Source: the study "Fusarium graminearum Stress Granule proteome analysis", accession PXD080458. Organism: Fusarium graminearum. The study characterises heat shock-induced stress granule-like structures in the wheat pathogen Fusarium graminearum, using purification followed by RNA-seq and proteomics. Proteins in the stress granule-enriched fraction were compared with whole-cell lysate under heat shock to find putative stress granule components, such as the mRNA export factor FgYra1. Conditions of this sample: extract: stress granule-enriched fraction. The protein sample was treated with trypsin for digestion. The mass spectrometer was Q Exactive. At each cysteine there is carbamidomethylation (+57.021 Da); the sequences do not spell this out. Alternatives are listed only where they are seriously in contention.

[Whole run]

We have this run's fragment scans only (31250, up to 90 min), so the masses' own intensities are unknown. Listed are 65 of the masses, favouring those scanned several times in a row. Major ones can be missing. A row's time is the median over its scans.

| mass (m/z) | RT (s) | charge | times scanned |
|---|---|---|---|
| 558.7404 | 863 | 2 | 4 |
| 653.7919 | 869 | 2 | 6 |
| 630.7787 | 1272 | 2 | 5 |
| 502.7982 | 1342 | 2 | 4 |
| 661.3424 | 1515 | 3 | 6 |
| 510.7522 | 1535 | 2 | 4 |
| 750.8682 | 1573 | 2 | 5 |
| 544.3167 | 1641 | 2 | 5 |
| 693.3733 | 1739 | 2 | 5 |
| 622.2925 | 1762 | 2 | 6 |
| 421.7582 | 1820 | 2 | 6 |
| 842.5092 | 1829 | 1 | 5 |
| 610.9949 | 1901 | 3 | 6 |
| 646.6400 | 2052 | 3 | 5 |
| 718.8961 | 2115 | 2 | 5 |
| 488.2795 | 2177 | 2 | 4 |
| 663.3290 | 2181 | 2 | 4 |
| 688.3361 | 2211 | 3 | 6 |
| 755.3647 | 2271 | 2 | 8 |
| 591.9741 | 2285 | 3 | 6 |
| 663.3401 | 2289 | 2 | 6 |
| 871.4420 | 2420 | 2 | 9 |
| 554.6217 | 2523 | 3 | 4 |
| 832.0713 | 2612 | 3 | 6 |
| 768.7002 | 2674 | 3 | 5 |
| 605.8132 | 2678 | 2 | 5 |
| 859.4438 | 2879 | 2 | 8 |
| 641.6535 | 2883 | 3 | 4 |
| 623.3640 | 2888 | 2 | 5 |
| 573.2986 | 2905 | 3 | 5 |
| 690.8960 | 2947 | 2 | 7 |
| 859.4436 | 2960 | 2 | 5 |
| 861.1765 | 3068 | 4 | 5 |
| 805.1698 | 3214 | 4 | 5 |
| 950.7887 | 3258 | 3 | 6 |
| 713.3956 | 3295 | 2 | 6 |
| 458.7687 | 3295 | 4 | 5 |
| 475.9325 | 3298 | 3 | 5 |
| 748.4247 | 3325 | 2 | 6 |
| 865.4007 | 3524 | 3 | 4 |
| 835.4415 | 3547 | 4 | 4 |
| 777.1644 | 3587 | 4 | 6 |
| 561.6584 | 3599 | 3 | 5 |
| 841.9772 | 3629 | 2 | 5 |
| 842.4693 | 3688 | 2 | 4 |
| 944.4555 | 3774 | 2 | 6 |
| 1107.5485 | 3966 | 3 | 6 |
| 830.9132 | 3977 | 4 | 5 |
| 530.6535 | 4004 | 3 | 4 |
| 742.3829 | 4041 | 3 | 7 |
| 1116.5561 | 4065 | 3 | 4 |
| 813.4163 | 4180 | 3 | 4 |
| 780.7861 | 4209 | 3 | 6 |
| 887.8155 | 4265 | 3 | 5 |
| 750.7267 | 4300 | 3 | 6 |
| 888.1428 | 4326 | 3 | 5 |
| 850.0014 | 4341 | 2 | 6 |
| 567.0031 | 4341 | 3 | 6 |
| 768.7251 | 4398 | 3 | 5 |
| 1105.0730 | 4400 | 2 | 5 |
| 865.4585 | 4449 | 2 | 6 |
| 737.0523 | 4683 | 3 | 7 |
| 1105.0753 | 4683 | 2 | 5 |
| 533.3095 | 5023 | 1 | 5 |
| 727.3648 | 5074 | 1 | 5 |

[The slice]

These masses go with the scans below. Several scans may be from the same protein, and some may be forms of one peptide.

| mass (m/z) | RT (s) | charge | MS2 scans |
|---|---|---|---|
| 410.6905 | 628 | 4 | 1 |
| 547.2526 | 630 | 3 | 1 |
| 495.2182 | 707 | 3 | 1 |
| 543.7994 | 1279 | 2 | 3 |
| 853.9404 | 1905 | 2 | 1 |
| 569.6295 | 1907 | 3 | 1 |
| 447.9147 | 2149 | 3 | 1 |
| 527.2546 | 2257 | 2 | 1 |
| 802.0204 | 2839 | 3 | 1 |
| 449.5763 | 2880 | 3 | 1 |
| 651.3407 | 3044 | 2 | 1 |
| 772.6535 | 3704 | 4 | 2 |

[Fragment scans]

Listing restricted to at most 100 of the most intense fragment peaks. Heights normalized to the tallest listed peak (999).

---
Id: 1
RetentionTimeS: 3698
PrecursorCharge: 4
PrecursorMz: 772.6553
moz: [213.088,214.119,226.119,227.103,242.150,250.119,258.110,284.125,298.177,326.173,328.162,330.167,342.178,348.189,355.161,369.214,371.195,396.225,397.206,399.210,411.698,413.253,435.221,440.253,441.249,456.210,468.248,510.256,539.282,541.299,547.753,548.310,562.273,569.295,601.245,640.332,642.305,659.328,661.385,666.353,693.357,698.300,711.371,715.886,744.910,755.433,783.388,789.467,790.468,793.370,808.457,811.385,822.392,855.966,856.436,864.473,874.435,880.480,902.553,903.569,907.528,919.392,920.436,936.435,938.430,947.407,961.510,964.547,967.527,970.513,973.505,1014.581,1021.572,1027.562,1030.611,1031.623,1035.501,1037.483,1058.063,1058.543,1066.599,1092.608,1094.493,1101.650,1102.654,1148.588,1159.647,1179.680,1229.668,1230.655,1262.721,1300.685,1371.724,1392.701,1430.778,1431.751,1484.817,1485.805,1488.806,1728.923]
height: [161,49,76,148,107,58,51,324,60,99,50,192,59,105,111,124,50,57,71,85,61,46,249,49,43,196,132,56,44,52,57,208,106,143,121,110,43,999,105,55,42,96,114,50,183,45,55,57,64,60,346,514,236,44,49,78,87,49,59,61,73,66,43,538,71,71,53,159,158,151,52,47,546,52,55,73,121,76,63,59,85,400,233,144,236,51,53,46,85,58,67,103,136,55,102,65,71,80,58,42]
Labelled peaks: internal-PSI = 298.177; internal-IPD = 326.173; y5++ = 330.167; internal-PQE = 355.161; internal-QEI = 371.195; y3+ = 399.210; y6++ = 411.698; b4+ = 456.210; internal-PQEI = 468.248; internal-PSIPD = 510.256; internal-PQEIA = 539.282; a5+ = 541.299; y4+ = 562.273; b5+ = 569.295; b6+ = 640.332; y5-NH3+ = 642.305; y5+ = 659.328; b7-H2O+ = 693.357; b7+ = 711.371; b13++ = 715.886; y6+ = 822.392; b16-NH3++ = 855.966; b16++ = 864.473; b8+ = 874.435; y7+ = 936.435; b18-H2O++ = 961.510; b18++ = 970.513; b9+ = 973.505; y8+ = 1035.501; y18++ = 1058.063; y9+ = 1148.588; b13+ = 1430.778
Leading candidate: TPQEIAAYVSTLRPSIPDIVNYPYSHR (prob. 99%)
Protein: Cytochrome b561 domain-containing protein (FUG_LOCUS35118, A0A4E9D2Q4, Gibberella zeae)

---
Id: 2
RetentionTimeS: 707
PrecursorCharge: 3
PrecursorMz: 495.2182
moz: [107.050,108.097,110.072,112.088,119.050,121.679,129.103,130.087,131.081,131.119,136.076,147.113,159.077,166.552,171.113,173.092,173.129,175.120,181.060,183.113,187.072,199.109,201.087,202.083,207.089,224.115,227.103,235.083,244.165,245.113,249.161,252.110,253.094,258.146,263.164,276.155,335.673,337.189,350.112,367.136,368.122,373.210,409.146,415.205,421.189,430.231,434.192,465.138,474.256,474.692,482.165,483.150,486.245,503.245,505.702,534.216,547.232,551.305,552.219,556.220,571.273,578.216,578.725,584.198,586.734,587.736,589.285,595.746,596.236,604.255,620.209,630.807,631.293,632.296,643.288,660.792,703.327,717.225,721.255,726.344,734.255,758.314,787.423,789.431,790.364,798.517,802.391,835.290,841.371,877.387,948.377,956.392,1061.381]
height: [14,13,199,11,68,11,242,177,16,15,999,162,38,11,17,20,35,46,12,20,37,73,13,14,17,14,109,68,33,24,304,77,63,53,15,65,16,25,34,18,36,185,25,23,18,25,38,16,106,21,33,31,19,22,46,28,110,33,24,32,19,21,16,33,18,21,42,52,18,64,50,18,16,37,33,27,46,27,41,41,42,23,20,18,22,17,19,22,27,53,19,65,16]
Labelled peaks: imm(H) = 110.072; y1-H2O+ = 129.103; y1-NH3+ = 130.087; imm(Y) = 136.076; y1+ = 147.113; internal-TP-CO = 171.113; internal-TP = 199.109; internal-NH-CO = 224.115; internal-PE = 227.103; a2+ = 249.161; internal-NH = 252.110; internal-HD = 253.094; y2-H2O+ = 258.146; y2+ = 276.155; internal-NHD = 367.136; internal-HDD = 368.122; y3+ = 373.210; y7++ = 421.189; y4+ = 474.256; internal-NHDD = 482.165; internal-DDHD = 483.150; b8++ = 505.702; y9++ = 547.232; b9++ = 556.220; y5-H2O+ = 571.273; y5+ = 589.285; b10-H2O++ = 595.746; b10-NH3++ = 596.236; y10++ = 604.255; b5+ = 643.288; y11++ = 660.792; y6+ = 726.344; b6+ = 758.314; y7+ = 841.371; y8+ = 956.392
Leading candidate: YLNHDDHDTPEK (prob. 99%)
Protein: Cytochrome b561 domain-containing protein (FUG_LOCUS35118, A0A4E9D2Q4, Gibberella zeae)

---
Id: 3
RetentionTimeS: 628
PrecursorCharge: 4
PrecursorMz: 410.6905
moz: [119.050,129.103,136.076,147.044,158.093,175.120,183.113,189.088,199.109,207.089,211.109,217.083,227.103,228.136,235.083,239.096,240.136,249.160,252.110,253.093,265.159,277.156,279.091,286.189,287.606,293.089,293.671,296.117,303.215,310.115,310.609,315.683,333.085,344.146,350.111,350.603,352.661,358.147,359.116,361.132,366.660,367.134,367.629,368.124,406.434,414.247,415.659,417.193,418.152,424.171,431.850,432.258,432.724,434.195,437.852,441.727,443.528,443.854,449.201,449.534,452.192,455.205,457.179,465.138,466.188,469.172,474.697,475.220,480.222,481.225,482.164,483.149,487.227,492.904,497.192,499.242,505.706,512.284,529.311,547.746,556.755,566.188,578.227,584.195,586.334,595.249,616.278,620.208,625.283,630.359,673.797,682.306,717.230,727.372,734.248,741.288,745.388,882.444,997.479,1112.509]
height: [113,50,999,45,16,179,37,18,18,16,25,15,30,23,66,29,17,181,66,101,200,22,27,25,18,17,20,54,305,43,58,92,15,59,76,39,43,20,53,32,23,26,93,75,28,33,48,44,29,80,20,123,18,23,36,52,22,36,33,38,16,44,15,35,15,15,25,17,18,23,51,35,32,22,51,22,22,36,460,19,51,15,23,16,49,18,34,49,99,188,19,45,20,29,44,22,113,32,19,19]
Compared with scan 2, the neutral mass is about 156.10 Da heavier. Shared peaks include scan 2's b8++. Moved by the same mass: that scan's y1+ to 303.215 (y2+ here), y2+ to 432.258 (y3+ here), y3+ to 529.311 (y4+ here), y4+ to 630.359 (y5+ here), y5+ to 745.388 (y6+ here).
Labelled peaks: imm(Y) = 136.076; y1-NH3+ = 158.093; y1+ = 175.120; internal-DT-CO = 189.088; internal-TP = 199.109; internal-DT = 217.083; internal-PE = 227.103; internal-LN = 228.136; a2+ = 249.160; internal-NH = 252.110; internal-HD = 253.093; y4++ = 265.159; b2+ = 277.156; y2-NH3+ = 286.189; y2+ = 303.215; y5++ = 315.683; internal-NHD = 367.134; internal-HDD = 368.124; prec-NH3++++ = 406.434; y3-H2O+ = 414.247; y10+++ = 417.193; y3+ = 432.258; y7-H2O++ = 432.724; y7++ = 441.727; y11+++ = 455.205; internal-DHDT = 469.172; internal-LNHD = 480.222; internal-NHDD = 482.164; internal-DDHD = 483.149; y12+++ = 492.904; b8-NH3++ = 497.192; y8++ = 499.242; b8++ = 505.706; y4-NH3+ = 512.284; y4+ = 529.311; y9-H2O++ = 547.746; y9++ = 556.755; y10-H2O++ = 616.278; y10++ = 625.283; y5+ = 630.359; y11-NH3++ = 673.797; y11++ = 682.306; y6-H2O+ = 727.372; b6-NH3+ = 741.288; y6+ = 745.388; y7+ = 882.444; y8+ = 997.479; y9+ = 1112.509
Leading candidate: YLNHDDHDTPEKR (prob. 99%)
Protein: Cytochrome b561 domain-containing protein (FUG_LOCUS35118, A0A4E9D2Q4, Gibberella zeae)

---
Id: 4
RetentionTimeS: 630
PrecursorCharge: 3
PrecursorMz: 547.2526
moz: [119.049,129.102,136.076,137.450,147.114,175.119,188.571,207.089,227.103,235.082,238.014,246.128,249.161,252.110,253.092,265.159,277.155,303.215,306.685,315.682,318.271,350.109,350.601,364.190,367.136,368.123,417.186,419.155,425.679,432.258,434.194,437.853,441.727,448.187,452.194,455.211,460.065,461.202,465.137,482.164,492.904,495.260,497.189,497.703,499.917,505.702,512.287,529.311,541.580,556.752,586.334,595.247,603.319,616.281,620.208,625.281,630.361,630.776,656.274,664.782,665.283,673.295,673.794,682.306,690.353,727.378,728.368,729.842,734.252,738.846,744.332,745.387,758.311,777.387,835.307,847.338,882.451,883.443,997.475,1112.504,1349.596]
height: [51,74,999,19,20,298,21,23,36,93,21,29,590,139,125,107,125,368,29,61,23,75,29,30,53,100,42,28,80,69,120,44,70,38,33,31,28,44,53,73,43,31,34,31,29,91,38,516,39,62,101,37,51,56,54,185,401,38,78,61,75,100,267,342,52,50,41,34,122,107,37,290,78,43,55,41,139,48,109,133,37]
Same neutral mass as scan 3, in a different charge state and at about the same time. Recurring here: scan 3's y7+, y7++, y8+, y9+, y9++, y10++, y11++ and y12+++.
Labelled peaks: imm(Y) = 136.076; y1+ = 175.119; internal-PE = 227.103; a2+ = 249.161; internal-NH = 252.110; internal-HD = 253.092; y4++ = 265.159; b2+ = 277.155; y2+ = 303.215; y5++ = 315.682; y6-H2O++ = 364.190; internal-NHD = 367.136; internal-HDD = 368.123; y3+ = 432.258; y7++ = 441.727; b7++ = 448.187; internal-NHDD = 482.164; y12+++ = 492.904; b8-NH3++ = 497.189; b8++ = 505.702; y4-NH3+ = 512.287; y4+ = 529.311; prec-NH3+++ = 541.580; y9++ = 556.752; y10-H2O++ = 616.281; y10++ = 625.281; y5+ = 630.361; y11-H2O++ = 673.295; y11-NH3++ = 673.794; y11++ = 682.306; y6-H2O+ = 727.378; y6-NH3+ = 728.368; y12-H2O++ = 729.842; y12++ = 738.846; y6+ = 745.387; b6+ = 758.311; y7+ = 882.451; y8+ = 997.475; y9+ = 1112.504
Leading candidate: YLNHDDHDTPEKR (prob. 99%)
Protein: Cytochrome b561 domain-containing protein (FUG_LOCUS35118, A0A4E9D2Q4, Gibberella zeae)

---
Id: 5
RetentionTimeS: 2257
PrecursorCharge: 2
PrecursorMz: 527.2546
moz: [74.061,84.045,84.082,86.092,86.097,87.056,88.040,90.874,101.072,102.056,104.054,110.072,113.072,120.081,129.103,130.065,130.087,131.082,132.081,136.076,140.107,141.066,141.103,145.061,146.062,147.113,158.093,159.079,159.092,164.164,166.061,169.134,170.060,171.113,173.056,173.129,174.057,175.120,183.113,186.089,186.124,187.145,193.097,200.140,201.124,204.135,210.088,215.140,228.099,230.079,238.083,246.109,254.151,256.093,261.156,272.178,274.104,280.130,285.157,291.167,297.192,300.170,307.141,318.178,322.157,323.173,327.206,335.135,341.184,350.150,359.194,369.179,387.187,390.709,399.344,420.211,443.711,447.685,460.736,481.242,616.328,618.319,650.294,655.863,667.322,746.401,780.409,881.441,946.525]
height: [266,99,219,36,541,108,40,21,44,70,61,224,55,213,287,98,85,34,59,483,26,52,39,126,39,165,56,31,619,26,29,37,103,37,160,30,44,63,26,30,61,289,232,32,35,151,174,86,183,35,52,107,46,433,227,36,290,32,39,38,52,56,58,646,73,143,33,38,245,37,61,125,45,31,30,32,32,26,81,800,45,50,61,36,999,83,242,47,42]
Labelled peaks: imm(T) = 74.061; imm(K-NH3) = 84.082; imm(L/I) = 86.097; a1+ = 88.040; y1-H2O+ = 129.103; y1-NH3+ = 130.087; imm(Y) = 136.076; a2+ = 145.061; y1+ = 147.113; imm(W) = 159.092; b2+ = 173.056; y2-H2O+ = 186.124; internal-TL-CO = 187.145; y2+ = 204.135; internal-TL = 215.140; a3+ = 246.109; b3-H2O+ = 256.093; y3+ = 261.156; b3+ = 274.104; y4-H2O+ = 300.170; y4+ = 318.178; internal-WY-CO = 322.157; internal-YGGG = 335.135; internal-WY = 350.150; a4+ = 359.194; b4-H2O+ = 369.179; b4+ = 387.187; y7++ = 390.709; y9-H2O++ = 460.736; y5+ = 481.242; y6-NH3+ = 650.294; y6+ = 667.322; y7+ = 780.409
Leading candidate: N(+0.98)GTLWYGGGK (prob. 99%)
Protein: Cytochrome b561 domain-containing protein (FUG_LOCUS35118, A0A4E9D2Q4, Gibberella zeae)

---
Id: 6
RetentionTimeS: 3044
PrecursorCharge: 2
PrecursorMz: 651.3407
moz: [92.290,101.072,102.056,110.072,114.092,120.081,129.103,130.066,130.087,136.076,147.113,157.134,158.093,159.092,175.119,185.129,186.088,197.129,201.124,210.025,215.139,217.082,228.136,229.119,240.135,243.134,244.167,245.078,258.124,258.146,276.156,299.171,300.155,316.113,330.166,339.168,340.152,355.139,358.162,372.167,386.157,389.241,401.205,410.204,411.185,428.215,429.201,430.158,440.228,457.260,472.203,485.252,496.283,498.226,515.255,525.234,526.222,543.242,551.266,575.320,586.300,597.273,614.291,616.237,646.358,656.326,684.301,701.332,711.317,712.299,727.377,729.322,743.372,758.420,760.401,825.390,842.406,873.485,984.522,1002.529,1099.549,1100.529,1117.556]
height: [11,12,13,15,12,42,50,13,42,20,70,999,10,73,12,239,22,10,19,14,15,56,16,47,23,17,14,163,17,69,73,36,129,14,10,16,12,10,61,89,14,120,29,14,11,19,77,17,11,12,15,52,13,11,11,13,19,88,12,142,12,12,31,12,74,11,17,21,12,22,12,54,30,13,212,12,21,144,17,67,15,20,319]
Labelled peaks: imm(E) = 102.056; y1-H2O+ = 129.103; y1-NH3+ = 130.087; y1+ = 147.113; a2+ = 157.134; internal-NA-CO = 158.093; imm(W) = 159.092; b2+ = 185.129; internal-NA = 186.088; internal-ID-CO = 201.124; internal-EI-CO = 215.139; internal-DE-CO = 217.082; internal-IN = 228.136; internal-ID = 229.119; internal-EI = 243.134; internal-DE = 245.078; internal-AW = 258.124; y2-H2O+ = 258.146; y2+ = 276.156; internal-INA = 299.171; b3+ = 300.155; internal-IDE-H2O = 340.152; internal-IDE = 358.162; internal-NAW = 372.167; y3+ = 389.241; a4+ = 401.205; b4-H2O+ = 411.185; internal-EINA = 428.215; b4+ = 429.201; internal-DEIN = 472.203; internal-INAW = 485.252; y4+ = 575.320; y5+ = 646.358; b6+ = 656.326; y6-NH3+ = 743.372; y6+ = 760.401; y7+ = 873.485; y8-H2O+ = 984.522; y8+ = 1002.529; y9-H2O+ = 1099.549; y9-NH3+ = 1100.529; y9+ = 1117.556
Leading candidate: AIDEINAWLEK (prob. 99%)
Protein: Cytochrome b561 domain-containing protein (FUG_LOCUS35118, A0A4E9D2Q4, Gibberella zeae)

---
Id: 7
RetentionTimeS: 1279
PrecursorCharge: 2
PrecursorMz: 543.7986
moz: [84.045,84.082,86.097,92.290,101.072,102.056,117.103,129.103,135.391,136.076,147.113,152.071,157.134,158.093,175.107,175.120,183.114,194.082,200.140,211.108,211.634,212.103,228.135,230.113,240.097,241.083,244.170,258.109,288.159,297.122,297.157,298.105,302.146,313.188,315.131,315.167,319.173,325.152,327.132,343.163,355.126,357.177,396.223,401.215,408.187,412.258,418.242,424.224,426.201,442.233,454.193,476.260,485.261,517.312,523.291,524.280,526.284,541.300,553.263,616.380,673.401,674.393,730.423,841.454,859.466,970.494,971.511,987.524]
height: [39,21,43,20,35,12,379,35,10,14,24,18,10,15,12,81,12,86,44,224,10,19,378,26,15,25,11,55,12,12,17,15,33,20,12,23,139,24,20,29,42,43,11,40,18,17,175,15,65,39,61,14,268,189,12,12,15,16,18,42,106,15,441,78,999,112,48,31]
Labelled peaks: imm(E-H2O) = 84.045; imm(Q) = 101.072; imm(E) = 102.056; y1-NH3+ = 158.093; y1+ = 175.120; a2+ = 200.140; b2-NH3+ = 211.108; b2+ = 228.135; internal-QE-CO = 230.113; internal-QE-H2O = 240.097; internal-QE = 258.109; internal-QEG-H2O = 297.122; y3-NH3+ = 302.146; internal-GGVV = 313.188; internal-QEG = 315.131; y3+ = 319.173; internal-EGGV = 343.163; b3+ = 357.177; y4-NH3+ = 401.215; y4+ = 418.242; b5-NH3+ = 454.193; y10-H2O++ = 485.261; y5+ = 517.312; b6-NH3+ = 553.263; y6+ = 616.380; y7+ = 673.401; y8+ = 730.423; y9-H2O+ = 841.454; y9+ = 859.466; y10-NH3+ = 970.494; y10+ = 987.524
Leading candidate: VQEGGVVVGSR (prob. 99%)
Protein: Cytochrome b561 domain-containing protein (FUG_LOCUS35118, A0A4E9D2Q4, Gibberella zeae)

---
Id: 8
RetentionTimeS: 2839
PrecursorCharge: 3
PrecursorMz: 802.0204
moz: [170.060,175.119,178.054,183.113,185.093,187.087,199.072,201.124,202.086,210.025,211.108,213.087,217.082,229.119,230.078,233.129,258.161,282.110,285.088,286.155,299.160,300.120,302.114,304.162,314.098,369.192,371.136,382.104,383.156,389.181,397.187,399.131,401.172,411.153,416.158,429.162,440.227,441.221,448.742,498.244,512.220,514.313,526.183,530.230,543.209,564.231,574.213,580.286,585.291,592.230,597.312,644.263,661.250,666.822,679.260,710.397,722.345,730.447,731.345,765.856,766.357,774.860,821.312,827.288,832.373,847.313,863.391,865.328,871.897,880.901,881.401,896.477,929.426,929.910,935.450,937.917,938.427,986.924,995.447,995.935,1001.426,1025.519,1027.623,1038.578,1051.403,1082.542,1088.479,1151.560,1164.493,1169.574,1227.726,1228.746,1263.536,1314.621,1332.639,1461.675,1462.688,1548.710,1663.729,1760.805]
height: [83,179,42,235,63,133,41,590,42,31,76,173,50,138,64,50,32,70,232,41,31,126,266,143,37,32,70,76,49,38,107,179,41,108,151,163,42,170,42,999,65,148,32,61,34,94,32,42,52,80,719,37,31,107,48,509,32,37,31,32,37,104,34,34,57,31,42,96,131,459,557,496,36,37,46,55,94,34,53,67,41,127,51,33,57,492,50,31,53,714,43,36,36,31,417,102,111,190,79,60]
Labelled peaks: y1+ = 175.119; internal-PD-CO = 185.093; internal-SE-H2O = 199.072; a2+ = 201.124; b2-H2O+ = 211.108; internal-PD = 213.087; internal-SE = 217.082; b2+ = 229.119; internal-DN = 230.078; internal-PDS-H2O = 282.110; y2-H2O+ = 286.155; y5++ = 299.160; internal-PDS = 300.120; internal-WD = 302.114; y2+ = 304.162; b3-H2O+ = 397.187; internal-WDN = 416.158; internal-PDSE = 429.162; y7-NH3++ = 440.227; y3+ = 441.221; y7++ = 448.742; y4+ = 498.244; b4-H2O+ = 512.220; b4+ = 530.230; y5-NH3+ = 580.286; y10++ = 585.291; internal-PDSEY = 592.230; y5+ = 597.312; b5+ = 644.263; y11++ = 666.822; internal-PDSEYS = 679.260; y6+ = 710.397; y12-H2O++ = 722.345; y12++ = 731.345; y13-H2O++ = 765.856; y13-H2O++ M+1 = 766.357; y13++ = 774.860; y14++ = 832.373; y15-H2O++ = 871.897; y15++ = 880.901; y15++ M+1 = 881.401; y7+ = 896.477; y16++ = 937.917; y17-NH3++ = 986.924; y8+ = 1025.519; y9+ = 1082.542; y18++ = 1088.479; y10-H2O+ = 1151.560; y10+ = 1169.574; y11-H2O+ = 1314.621; y11+ = 1332.639; y12+ = 1461.675; y12+ M+1 = 1462.688; y13+ = 1548.710; y14+ = 1663.729; y15+ = 1760.805
Leading candidate: EVWDNPDSEYSGEWLVGHER (prob. 99%)
Protein: Cytochrome b561 domain-containing protein (FUG_LOCUS35118, A0A4E9D2Q4, Gibberella zeae)

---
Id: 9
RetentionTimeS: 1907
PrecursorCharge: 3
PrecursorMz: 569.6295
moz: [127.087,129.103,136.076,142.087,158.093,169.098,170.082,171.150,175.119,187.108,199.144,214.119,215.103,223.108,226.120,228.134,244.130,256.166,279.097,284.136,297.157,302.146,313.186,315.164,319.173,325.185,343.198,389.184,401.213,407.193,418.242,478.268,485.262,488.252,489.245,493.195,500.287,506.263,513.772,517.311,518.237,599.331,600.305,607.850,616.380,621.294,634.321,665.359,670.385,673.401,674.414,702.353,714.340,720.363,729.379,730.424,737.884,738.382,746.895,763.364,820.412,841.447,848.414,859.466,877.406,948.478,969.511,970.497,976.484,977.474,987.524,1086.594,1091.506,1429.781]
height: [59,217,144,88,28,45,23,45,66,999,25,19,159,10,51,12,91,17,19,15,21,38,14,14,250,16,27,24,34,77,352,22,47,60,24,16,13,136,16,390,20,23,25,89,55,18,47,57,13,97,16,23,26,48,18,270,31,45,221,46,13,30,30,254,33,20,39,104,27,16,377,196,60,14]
Relative to scan 7, this peptide measures about 620.28 Da heavier. Recurring here: that scan's y3+, y4+, y5+, y6+, y7+, y8+, y9+ and y10+. Shifted by that mass: that scan's b2+ to 848.414 (b7+ here).
Labelled peaks: imm(Y) = 136.076; y1-NH3+ = 158.093; internal-VV-CO = 171.150; y1+ = 175.119; a2+ = 187.108; internal-VV = 199.144; internal-GGV = 214.119; b2+ = 215.103; internal-VQ = 228.134; internal-DK = 244.130; internal-GVV = 256.166; internal-YD = 279.097; y3-NH3+ = 302.146; internal-GGVV = 313.186; y3+ = 319.173; internal-DKV = 343.198; y4-NH3+ = 401.213; internal-YDK = 407.193; y4+ = 418.242; y10-H2O++ = 485.262; b4+ = 493.195; y5-NH3+ = 500.287; internal-VYDK = 506.263; y5+ = 517.311; y12-NH3++ = 599.331; y12++ = 607.850; y6+ = 616.380; b5+ = 621.294; y13++ = 665.359; y7+ = 673.401; b6-H2O+ = 702.353; b6+ = 720.363; y8+ = 730.424; y14-H2O++ = 737.884; y14-NH3++ = 738.382; y14++ = 746.895; b7+ = 848.414; y9+ = 859.466; y10-H2O+ = 969.511; y10-NH3+ = 970.497; y10+ = 987.524; y11+ = 1086.594; b10+ = 1091.506
Leading candidate: DVYDKVQEGGVVVGSR (prob. 99%)
Protein: Cytochrome b561 domain-containing protein (FUG_LOCUS35118, A0A4E9D2Q4, Gibberella zeae)

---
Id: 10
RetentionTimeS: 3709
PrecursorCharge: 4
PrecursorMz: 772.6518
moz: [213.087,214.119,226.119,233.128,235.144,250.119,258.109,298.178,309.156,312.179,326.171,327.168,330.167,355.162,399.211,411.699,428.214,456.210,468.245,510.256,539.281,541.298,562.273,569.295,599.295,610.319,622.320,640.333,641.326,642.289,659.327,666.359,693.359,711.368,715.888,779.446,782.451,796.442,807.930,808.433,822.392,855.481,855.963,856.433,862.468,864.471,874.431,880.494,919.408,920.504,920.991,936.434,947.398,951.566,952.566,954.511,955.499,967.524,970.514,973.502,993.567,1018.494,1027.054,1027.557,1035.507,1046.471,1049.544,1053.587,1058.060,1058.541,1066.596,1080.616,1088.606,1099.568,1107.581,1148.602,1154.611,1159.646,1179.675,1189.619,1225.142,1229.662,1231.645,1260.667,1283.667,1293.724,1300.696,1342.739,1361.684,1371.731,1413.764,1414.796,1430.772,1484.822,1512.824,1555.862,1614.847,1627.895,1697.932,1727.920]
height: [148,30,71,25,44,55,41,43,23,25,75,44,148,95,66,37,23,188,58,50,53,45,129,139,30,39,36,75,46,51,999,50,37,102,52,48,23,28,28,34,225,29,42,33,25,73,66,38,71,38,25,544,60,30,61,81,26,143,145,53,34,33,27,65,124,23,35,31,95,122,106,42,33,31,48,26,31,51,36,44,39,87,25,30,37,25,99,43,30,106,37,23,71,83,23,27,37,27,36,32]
Same precursor as scan 1 and at about the same time. Recurring here: that scan's y4+, y5+, y5++, y6+, y6++, y7+, y8+ and y18++.
Labelled peaks: internal-PD = 213.087; internal-VN = 214.119; internal-PQ = 226.119; internal-QE = 258.109; internal-PSI = 298.178; b3-H2O+ = 309.156; y2+ = 312.179; internal-IPD = 326.171; b3+ = 327.168; y5++ = 330.167; internal-PQE = 355.162; y3+ = 399.211; y6++ = 411.699; a4+ = 428.214; b4+ = 456.210; internal-PQEI = 468.245; internal-PSIPD = 510.256; internal-PQEIA = 539.281; a5+ = 541.298; y4+ = 562.273; b5+ = 569.295; internal-PQEIAA = 610.319; b6-H2O+ = 622.320; b6+ = 640.333; y5+ = 659.327; b7-H2O+ = 693.359; b7+ = 711.368; b13++ = 715.888; b15++ = 807.930; b15++ M+1 = 808.433; y6+ = 822.392; b16-NH3++ = 855.963; b16++ = 864.471; b8+ = 874.431; y7-NH3+ = 919.408; y7+ = 936.434; b9-H2O+ = 955.499; b18++ = 970.514; b9+ = 973.502; b19++ = 1027.054; y8+ = 1035.507; y18-NH3++ = 1049.544; y18++ = 1058.060; y19++ = 1107.581; b13+ = 1430.772; b15+ = 1614.847
Leading candidate: TPQEIAAYVSTLRPSIPDIVNYPYSHR (prob. 98%)
Protein: Cytochrome b561 domain-containing protein (FUG_LOCUS35118, A0A4E9D2Q4, Gibberella zeae)

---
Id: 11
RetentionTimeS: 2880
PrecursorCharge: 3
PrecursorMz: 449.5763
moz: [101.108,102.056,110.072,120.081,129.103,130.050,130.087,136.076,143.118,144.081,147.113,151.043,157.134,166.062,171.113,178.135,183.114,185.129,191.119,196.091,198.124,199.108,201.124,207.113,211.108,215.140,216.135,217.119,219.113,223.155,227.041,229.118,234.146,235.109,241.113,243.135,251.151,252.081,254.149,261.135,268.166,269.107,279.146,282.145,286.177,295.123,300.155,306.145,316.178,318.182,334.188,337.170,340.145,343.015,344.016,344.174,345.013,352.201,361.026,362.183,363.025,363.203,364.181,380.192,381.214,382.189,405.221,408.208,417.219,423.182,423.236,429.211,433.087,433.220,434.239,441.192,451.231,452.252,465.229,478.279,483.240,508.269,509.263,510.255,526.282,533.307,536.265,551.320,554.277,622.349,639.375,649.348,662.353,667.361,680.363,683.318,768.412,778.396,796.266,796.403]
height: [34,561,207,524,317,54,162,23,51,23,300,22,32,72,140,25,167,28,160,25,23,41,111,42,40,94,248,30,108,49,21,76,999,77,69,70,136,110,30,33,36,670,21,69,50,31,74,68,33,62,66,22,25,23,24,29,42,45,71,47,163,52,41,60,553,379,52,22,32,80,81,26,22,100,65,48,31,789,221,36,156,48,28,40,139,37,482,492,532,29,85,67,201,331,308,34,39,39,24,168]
Labelled peaks: imm(K) = 101.108; imm(E) = 102.056; imm(H) = 110.072; imm(F) = 120.081; y1-H2O+ = 129.103; y1-NH3+ = 130.087; internal-VA-CO = 143.118; y1+ = 147.113; internal-AL-CO = 157.134; internal-VA = 171.113; internal-AL = 185.129; internal-AF-CO = 191.119; internal-EV-CO = 201.124; internal-FS-CO = 207.113; internal-EV-H2O = 211.108; internal-LT = 215.140; y2-H2O+ = 216.135; y2-NH3+ = 217.119; internal-AF = 219.113; internal-HL-CO = 223.155; internal-EV = 229.118; y2+ = 234.146; internal-FS = 235.109; a2+ = 241.113; internal-LE = 243.135; internal-HL = 251.151; internal-LTA-H2O = 268.166; b2+ = 269.107; internal-EVA-H2O = 282.145; internal-LTA = 286.177; internal-EVA = 300.155; internal-AFS = 306.145; internal-VAF = 318.182; b6++ = 334.188; internal-HLT = 352.201; y3-H2O+ = 363.203; b3-H2O+ = 364.181; y3+ = 381.214; b3+ = 382.189; internal-HLTA = 423.236; y4-H2O+ = 434.239; y4+ = 452.252; b4-H2O+ = 465.229; b4+ = 483.240; a5+ = 526.282; y5-H2O+ = 533.307; b5-H2O+ = 536.265; y5+ = 551.320; b5+ = 554.277; b6-H2O+ = 649.348; y6-H2O+ = 662.353; b6+ = 667.361; y6+ = 680.363; a7+ = 768.412; b7-H2O+ = 778.396; b7+ = 796.403
Leading candidate: MHLTALEVAFSK (prob. 99%)
Protein: Cytochrome b561 domain-containing protein (FUG_LOCUS35118, A0A4E9D2Q4, Gibberella zeae)

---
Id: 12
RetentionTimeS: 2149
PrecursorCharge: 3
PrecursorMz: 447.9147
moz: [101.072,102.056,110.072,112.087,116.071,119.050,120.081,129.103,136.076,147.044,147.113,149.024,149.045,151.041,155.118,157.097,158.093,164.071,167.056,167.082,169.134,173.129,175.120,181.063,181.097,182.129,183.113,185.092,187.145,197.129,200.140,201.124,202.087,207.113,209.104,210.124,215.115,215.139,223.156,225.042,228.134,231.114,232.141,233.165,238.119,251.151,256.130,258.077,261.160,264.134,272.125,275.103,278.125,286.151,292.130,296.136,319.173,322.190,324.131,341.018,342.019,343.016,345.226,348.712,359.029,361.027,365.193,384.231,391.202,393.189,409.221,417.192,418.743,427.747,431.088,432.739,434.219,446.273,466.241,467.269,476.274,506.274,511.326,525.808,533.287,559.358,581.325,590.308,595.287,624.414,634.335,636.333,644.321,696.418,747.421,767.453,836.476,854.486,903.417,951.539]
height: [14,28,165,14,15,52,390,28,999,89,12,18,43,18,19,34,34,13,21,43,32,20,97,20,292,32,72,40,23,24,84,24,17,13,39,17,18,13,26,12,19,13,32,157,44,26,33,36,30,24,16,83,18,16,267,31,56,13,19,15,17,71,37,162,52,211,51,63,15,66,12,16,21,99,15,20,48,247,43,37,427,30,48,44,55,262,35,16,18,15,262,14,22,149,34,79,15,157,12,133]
Labelled peaks: imm(Q) = 101.072; imm(H) = 110.072; imm(R-NH3) = 112.087; imm(Y) = 136.076; internal-PS-CO = 157.097; y1-NH3+ = 158.093; internal-PS-H2O = 167.082; internal-VP-CO = 169.134; y1+ = 175.120; internal-PS = 185.092; internal-IT-CO = 187.145; internal-VP = 197.129; internal-QV-CO = 200.140; internal-AH = 209.104; y2-NH3+ = 215.115; internal-IT = 215.139; internal-HI-CO = 223.156; internal-QV = 228.134; y2+ = 232.141; internal-PSA-H2O = 238.119; internal-HI = 251.151; internal-PSA = 256.130; a2+ = 264.134; b2-NH3+ = 275.103; internal-SAH-H2O = 278.125; b2+ = 292.130; internal-SAH = 296.136; internal-AHI = 322.190; y3+ = 345.226; y6++ = 348.712; y7++ = 384.231; b3+ = 391.202; internal-PSAH = 393.189; internal-SAHI = 409.221; y8-H2O++ = 418.743; y8++ = 427.747; y4+ = 446.273; y9-H2O++ = 467.269; y9++ = 476.274; internal-PSAHI = 506.274; y10++ = 525.808; y5+ = 559.358; y11-NH3++ = 581.325; y6+ = 696.418; y7+ = 767.453; y8-H2O+ = 836.476; y8+ = 854.486; y9+ = 951.539
Leading candidate: YQVPSAHITLGR (prob. 99%)
Protein: Cytochrome b561 domain-containing protein (FUG_LOCUS35118, A0A4E9D2Q4, Gibberella zeae)

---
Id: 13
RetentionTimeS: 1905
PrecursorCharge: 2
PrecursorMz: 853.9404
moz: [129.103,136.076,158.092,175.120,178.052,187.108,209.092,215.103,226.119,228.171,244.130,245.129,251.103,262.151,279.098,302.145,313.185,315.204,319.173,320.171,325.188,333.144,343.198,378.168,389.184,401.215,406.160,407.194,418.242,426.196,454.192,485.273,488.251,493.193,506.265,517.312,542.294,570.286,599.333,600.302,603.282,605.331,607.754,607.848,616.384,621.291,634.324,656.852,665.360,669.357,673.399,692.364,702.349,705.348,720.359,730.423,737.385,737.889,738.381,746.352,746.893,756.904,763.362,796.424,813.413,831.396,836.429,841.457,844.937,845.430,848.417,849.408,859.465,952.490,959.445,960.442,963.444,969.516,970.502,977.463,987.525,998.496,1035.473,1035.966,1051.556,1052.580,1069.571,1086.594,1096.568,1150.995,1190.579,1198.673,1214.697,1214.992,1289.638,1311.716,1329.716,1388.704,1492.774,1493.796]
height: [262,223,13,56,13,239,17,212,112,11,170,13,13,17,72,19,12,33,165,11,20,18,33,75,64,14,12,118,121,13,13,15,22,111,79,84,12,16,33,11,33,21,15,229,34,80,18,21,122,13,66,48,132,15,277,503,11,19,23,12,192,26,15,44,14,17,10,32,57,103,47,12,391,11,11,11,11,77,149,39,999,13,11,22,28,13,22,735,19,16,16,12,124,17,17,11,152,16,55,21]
Same neutral mass as scan 9, in a different charge state and at about the same time. The peaks in common include that scan's y7+, y8+, y9+, y10+, y11+, y12++, y13++ and y14++.
Labelled peaks: imm(Y) = 136.076; y1-NH3+ = 158.092; y1+ = 175.120; a2+ = 187.108; b2+ = 215.103; internal-KV = 228.171; internal-DK = 244.130; internal-YD-CO = 251.103; y2+ = 262.151; internal-YD = 279.098; y3-NH3+ = 302.145; internal-GGVV = 313.185; y3+ = 319.173; internal-DKV = 343.198; b3+ = 378.168; y4-NH3+ = 401.215; internal-YDK = 407.194; y4+ = 418.242; internal-KVQE = 485.273; b4+ = 493.193; internal-VYDK = 506.265; y5+ = 517.312; y12-NH3++ = 599.333; b5-H2O+ = 603.282; y12++ = 607.848; y6+ = 616.384; b5+ = 621.291; y13-NH3++ = 656.852; y13++ = 665.360; y7+ = 673.399; a6+ = 692.364; b6-H2O+ = 702.349; b6+ = 720.359; y8+ = 730.423; y14-H2O++ = 737.889; y14-NH3++ = 738.381; y14++ = 746.893; y15++ = 796.424; b7-NH3+ = 831.396; y9-H2O+ = 841.457; prec-H2O++ = 844.937; prec-NH3++ = 845.430; b7+ = 848.417; y9+ = 859.465; b8-H2O+ = 959.445; b8-NH3+ = 960.442; y10-H2O+ = 969.516; y10-NH3+ = 970.502; b8+ = 977.463; y10+ = 987.525; y11-NH3+ = 1069.571; y11+ = 1086.594; b11+ = 1190.579; y12+ = 1214.697; b12+ = 1289.638; y13-H2O+ = 1311.716; y13+ = 1329.716; b13+ = 1388.704; y14+ = 1492.774
Leading candidate: DVYDKVQEGGVVVGSR (prob. 99%)
Protein: Cytochrome b561 domain-containing protein (FUG_LOCUS35118, A0A4E9D2Q4, Gibberella zeae)

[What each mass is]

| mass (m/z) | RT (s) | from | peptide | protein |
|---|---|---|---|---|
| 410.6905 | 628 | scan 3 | YLNHDDHDTPEKR | Cytochrome b561 domain-containing protein (A0A4E9D2Q4) |
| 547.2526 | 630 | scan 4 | YLNHDDHDTPEKR | Cytochrome b561 domain-containing protein (A0A4E9D2Q4) |
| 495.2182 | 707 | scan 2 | YLNHDDHDTPEK | Cytochrome b561 domain-containing protein (A0A4E9D2Q4) |
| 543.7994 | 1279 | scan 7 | VQEGGVVVGSR | Cytochrome b561 domain-containing protein (A0A4E9D2Q4) |
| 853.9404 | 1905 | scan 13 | DVYDKVQEGGVVVGSR | Cytochrome b561 domain-containing protein (A0A4E9D2Q4) |
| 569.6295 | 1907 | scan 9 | DVYDKVQEGGVVVGSR | Cytochrome b561 domain-containing protein (A0A4E9D2Q4) |
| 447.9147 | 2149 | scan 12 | YQVPSAHITLGR | Cytochrome b561 domain-containing protein (A0A4E9D2Q4) |
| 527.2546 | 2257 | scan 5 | N(+0.98)GTLWYGGGK | Cytochrome b561 domain-containing protein (A0A4E9D2Q4) |
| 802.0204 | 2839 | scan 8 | EVWDNPDSEYSGEWLVGHER | Cytochrome b561 domain-containing protein (A0A4E9D2Q4) |
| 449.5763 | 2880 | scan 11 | MHLTALEVAFSK | Cytochrome b561 domain-containing protein (A0A4E9D2Q4) |
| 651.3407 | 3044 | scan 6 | AIDEINAWLEK | Cytochrome b561 domain-containing protein (A0A4E9D2Q4) |
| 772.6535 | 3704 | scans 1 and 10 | TPQEIAAYVSTLRPSIPDIVNYPYSHR | Cytochrome b561 domain-containing protein (A0A4E9D2Q4) |

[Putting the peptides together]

- Scans 1, 2, 3, 4, 5, 6, 7, 8, 9, 10, 11, 12 and 13: 10 peptides of Cytochrome b561 domain-containing protein (FUG_LOCUS35118, A0A4E9D2Q4, Gibberella zeae). These scans cover residues 865-903, 958-998, 1004-1034 and 1040-1049 of its 1057 residues.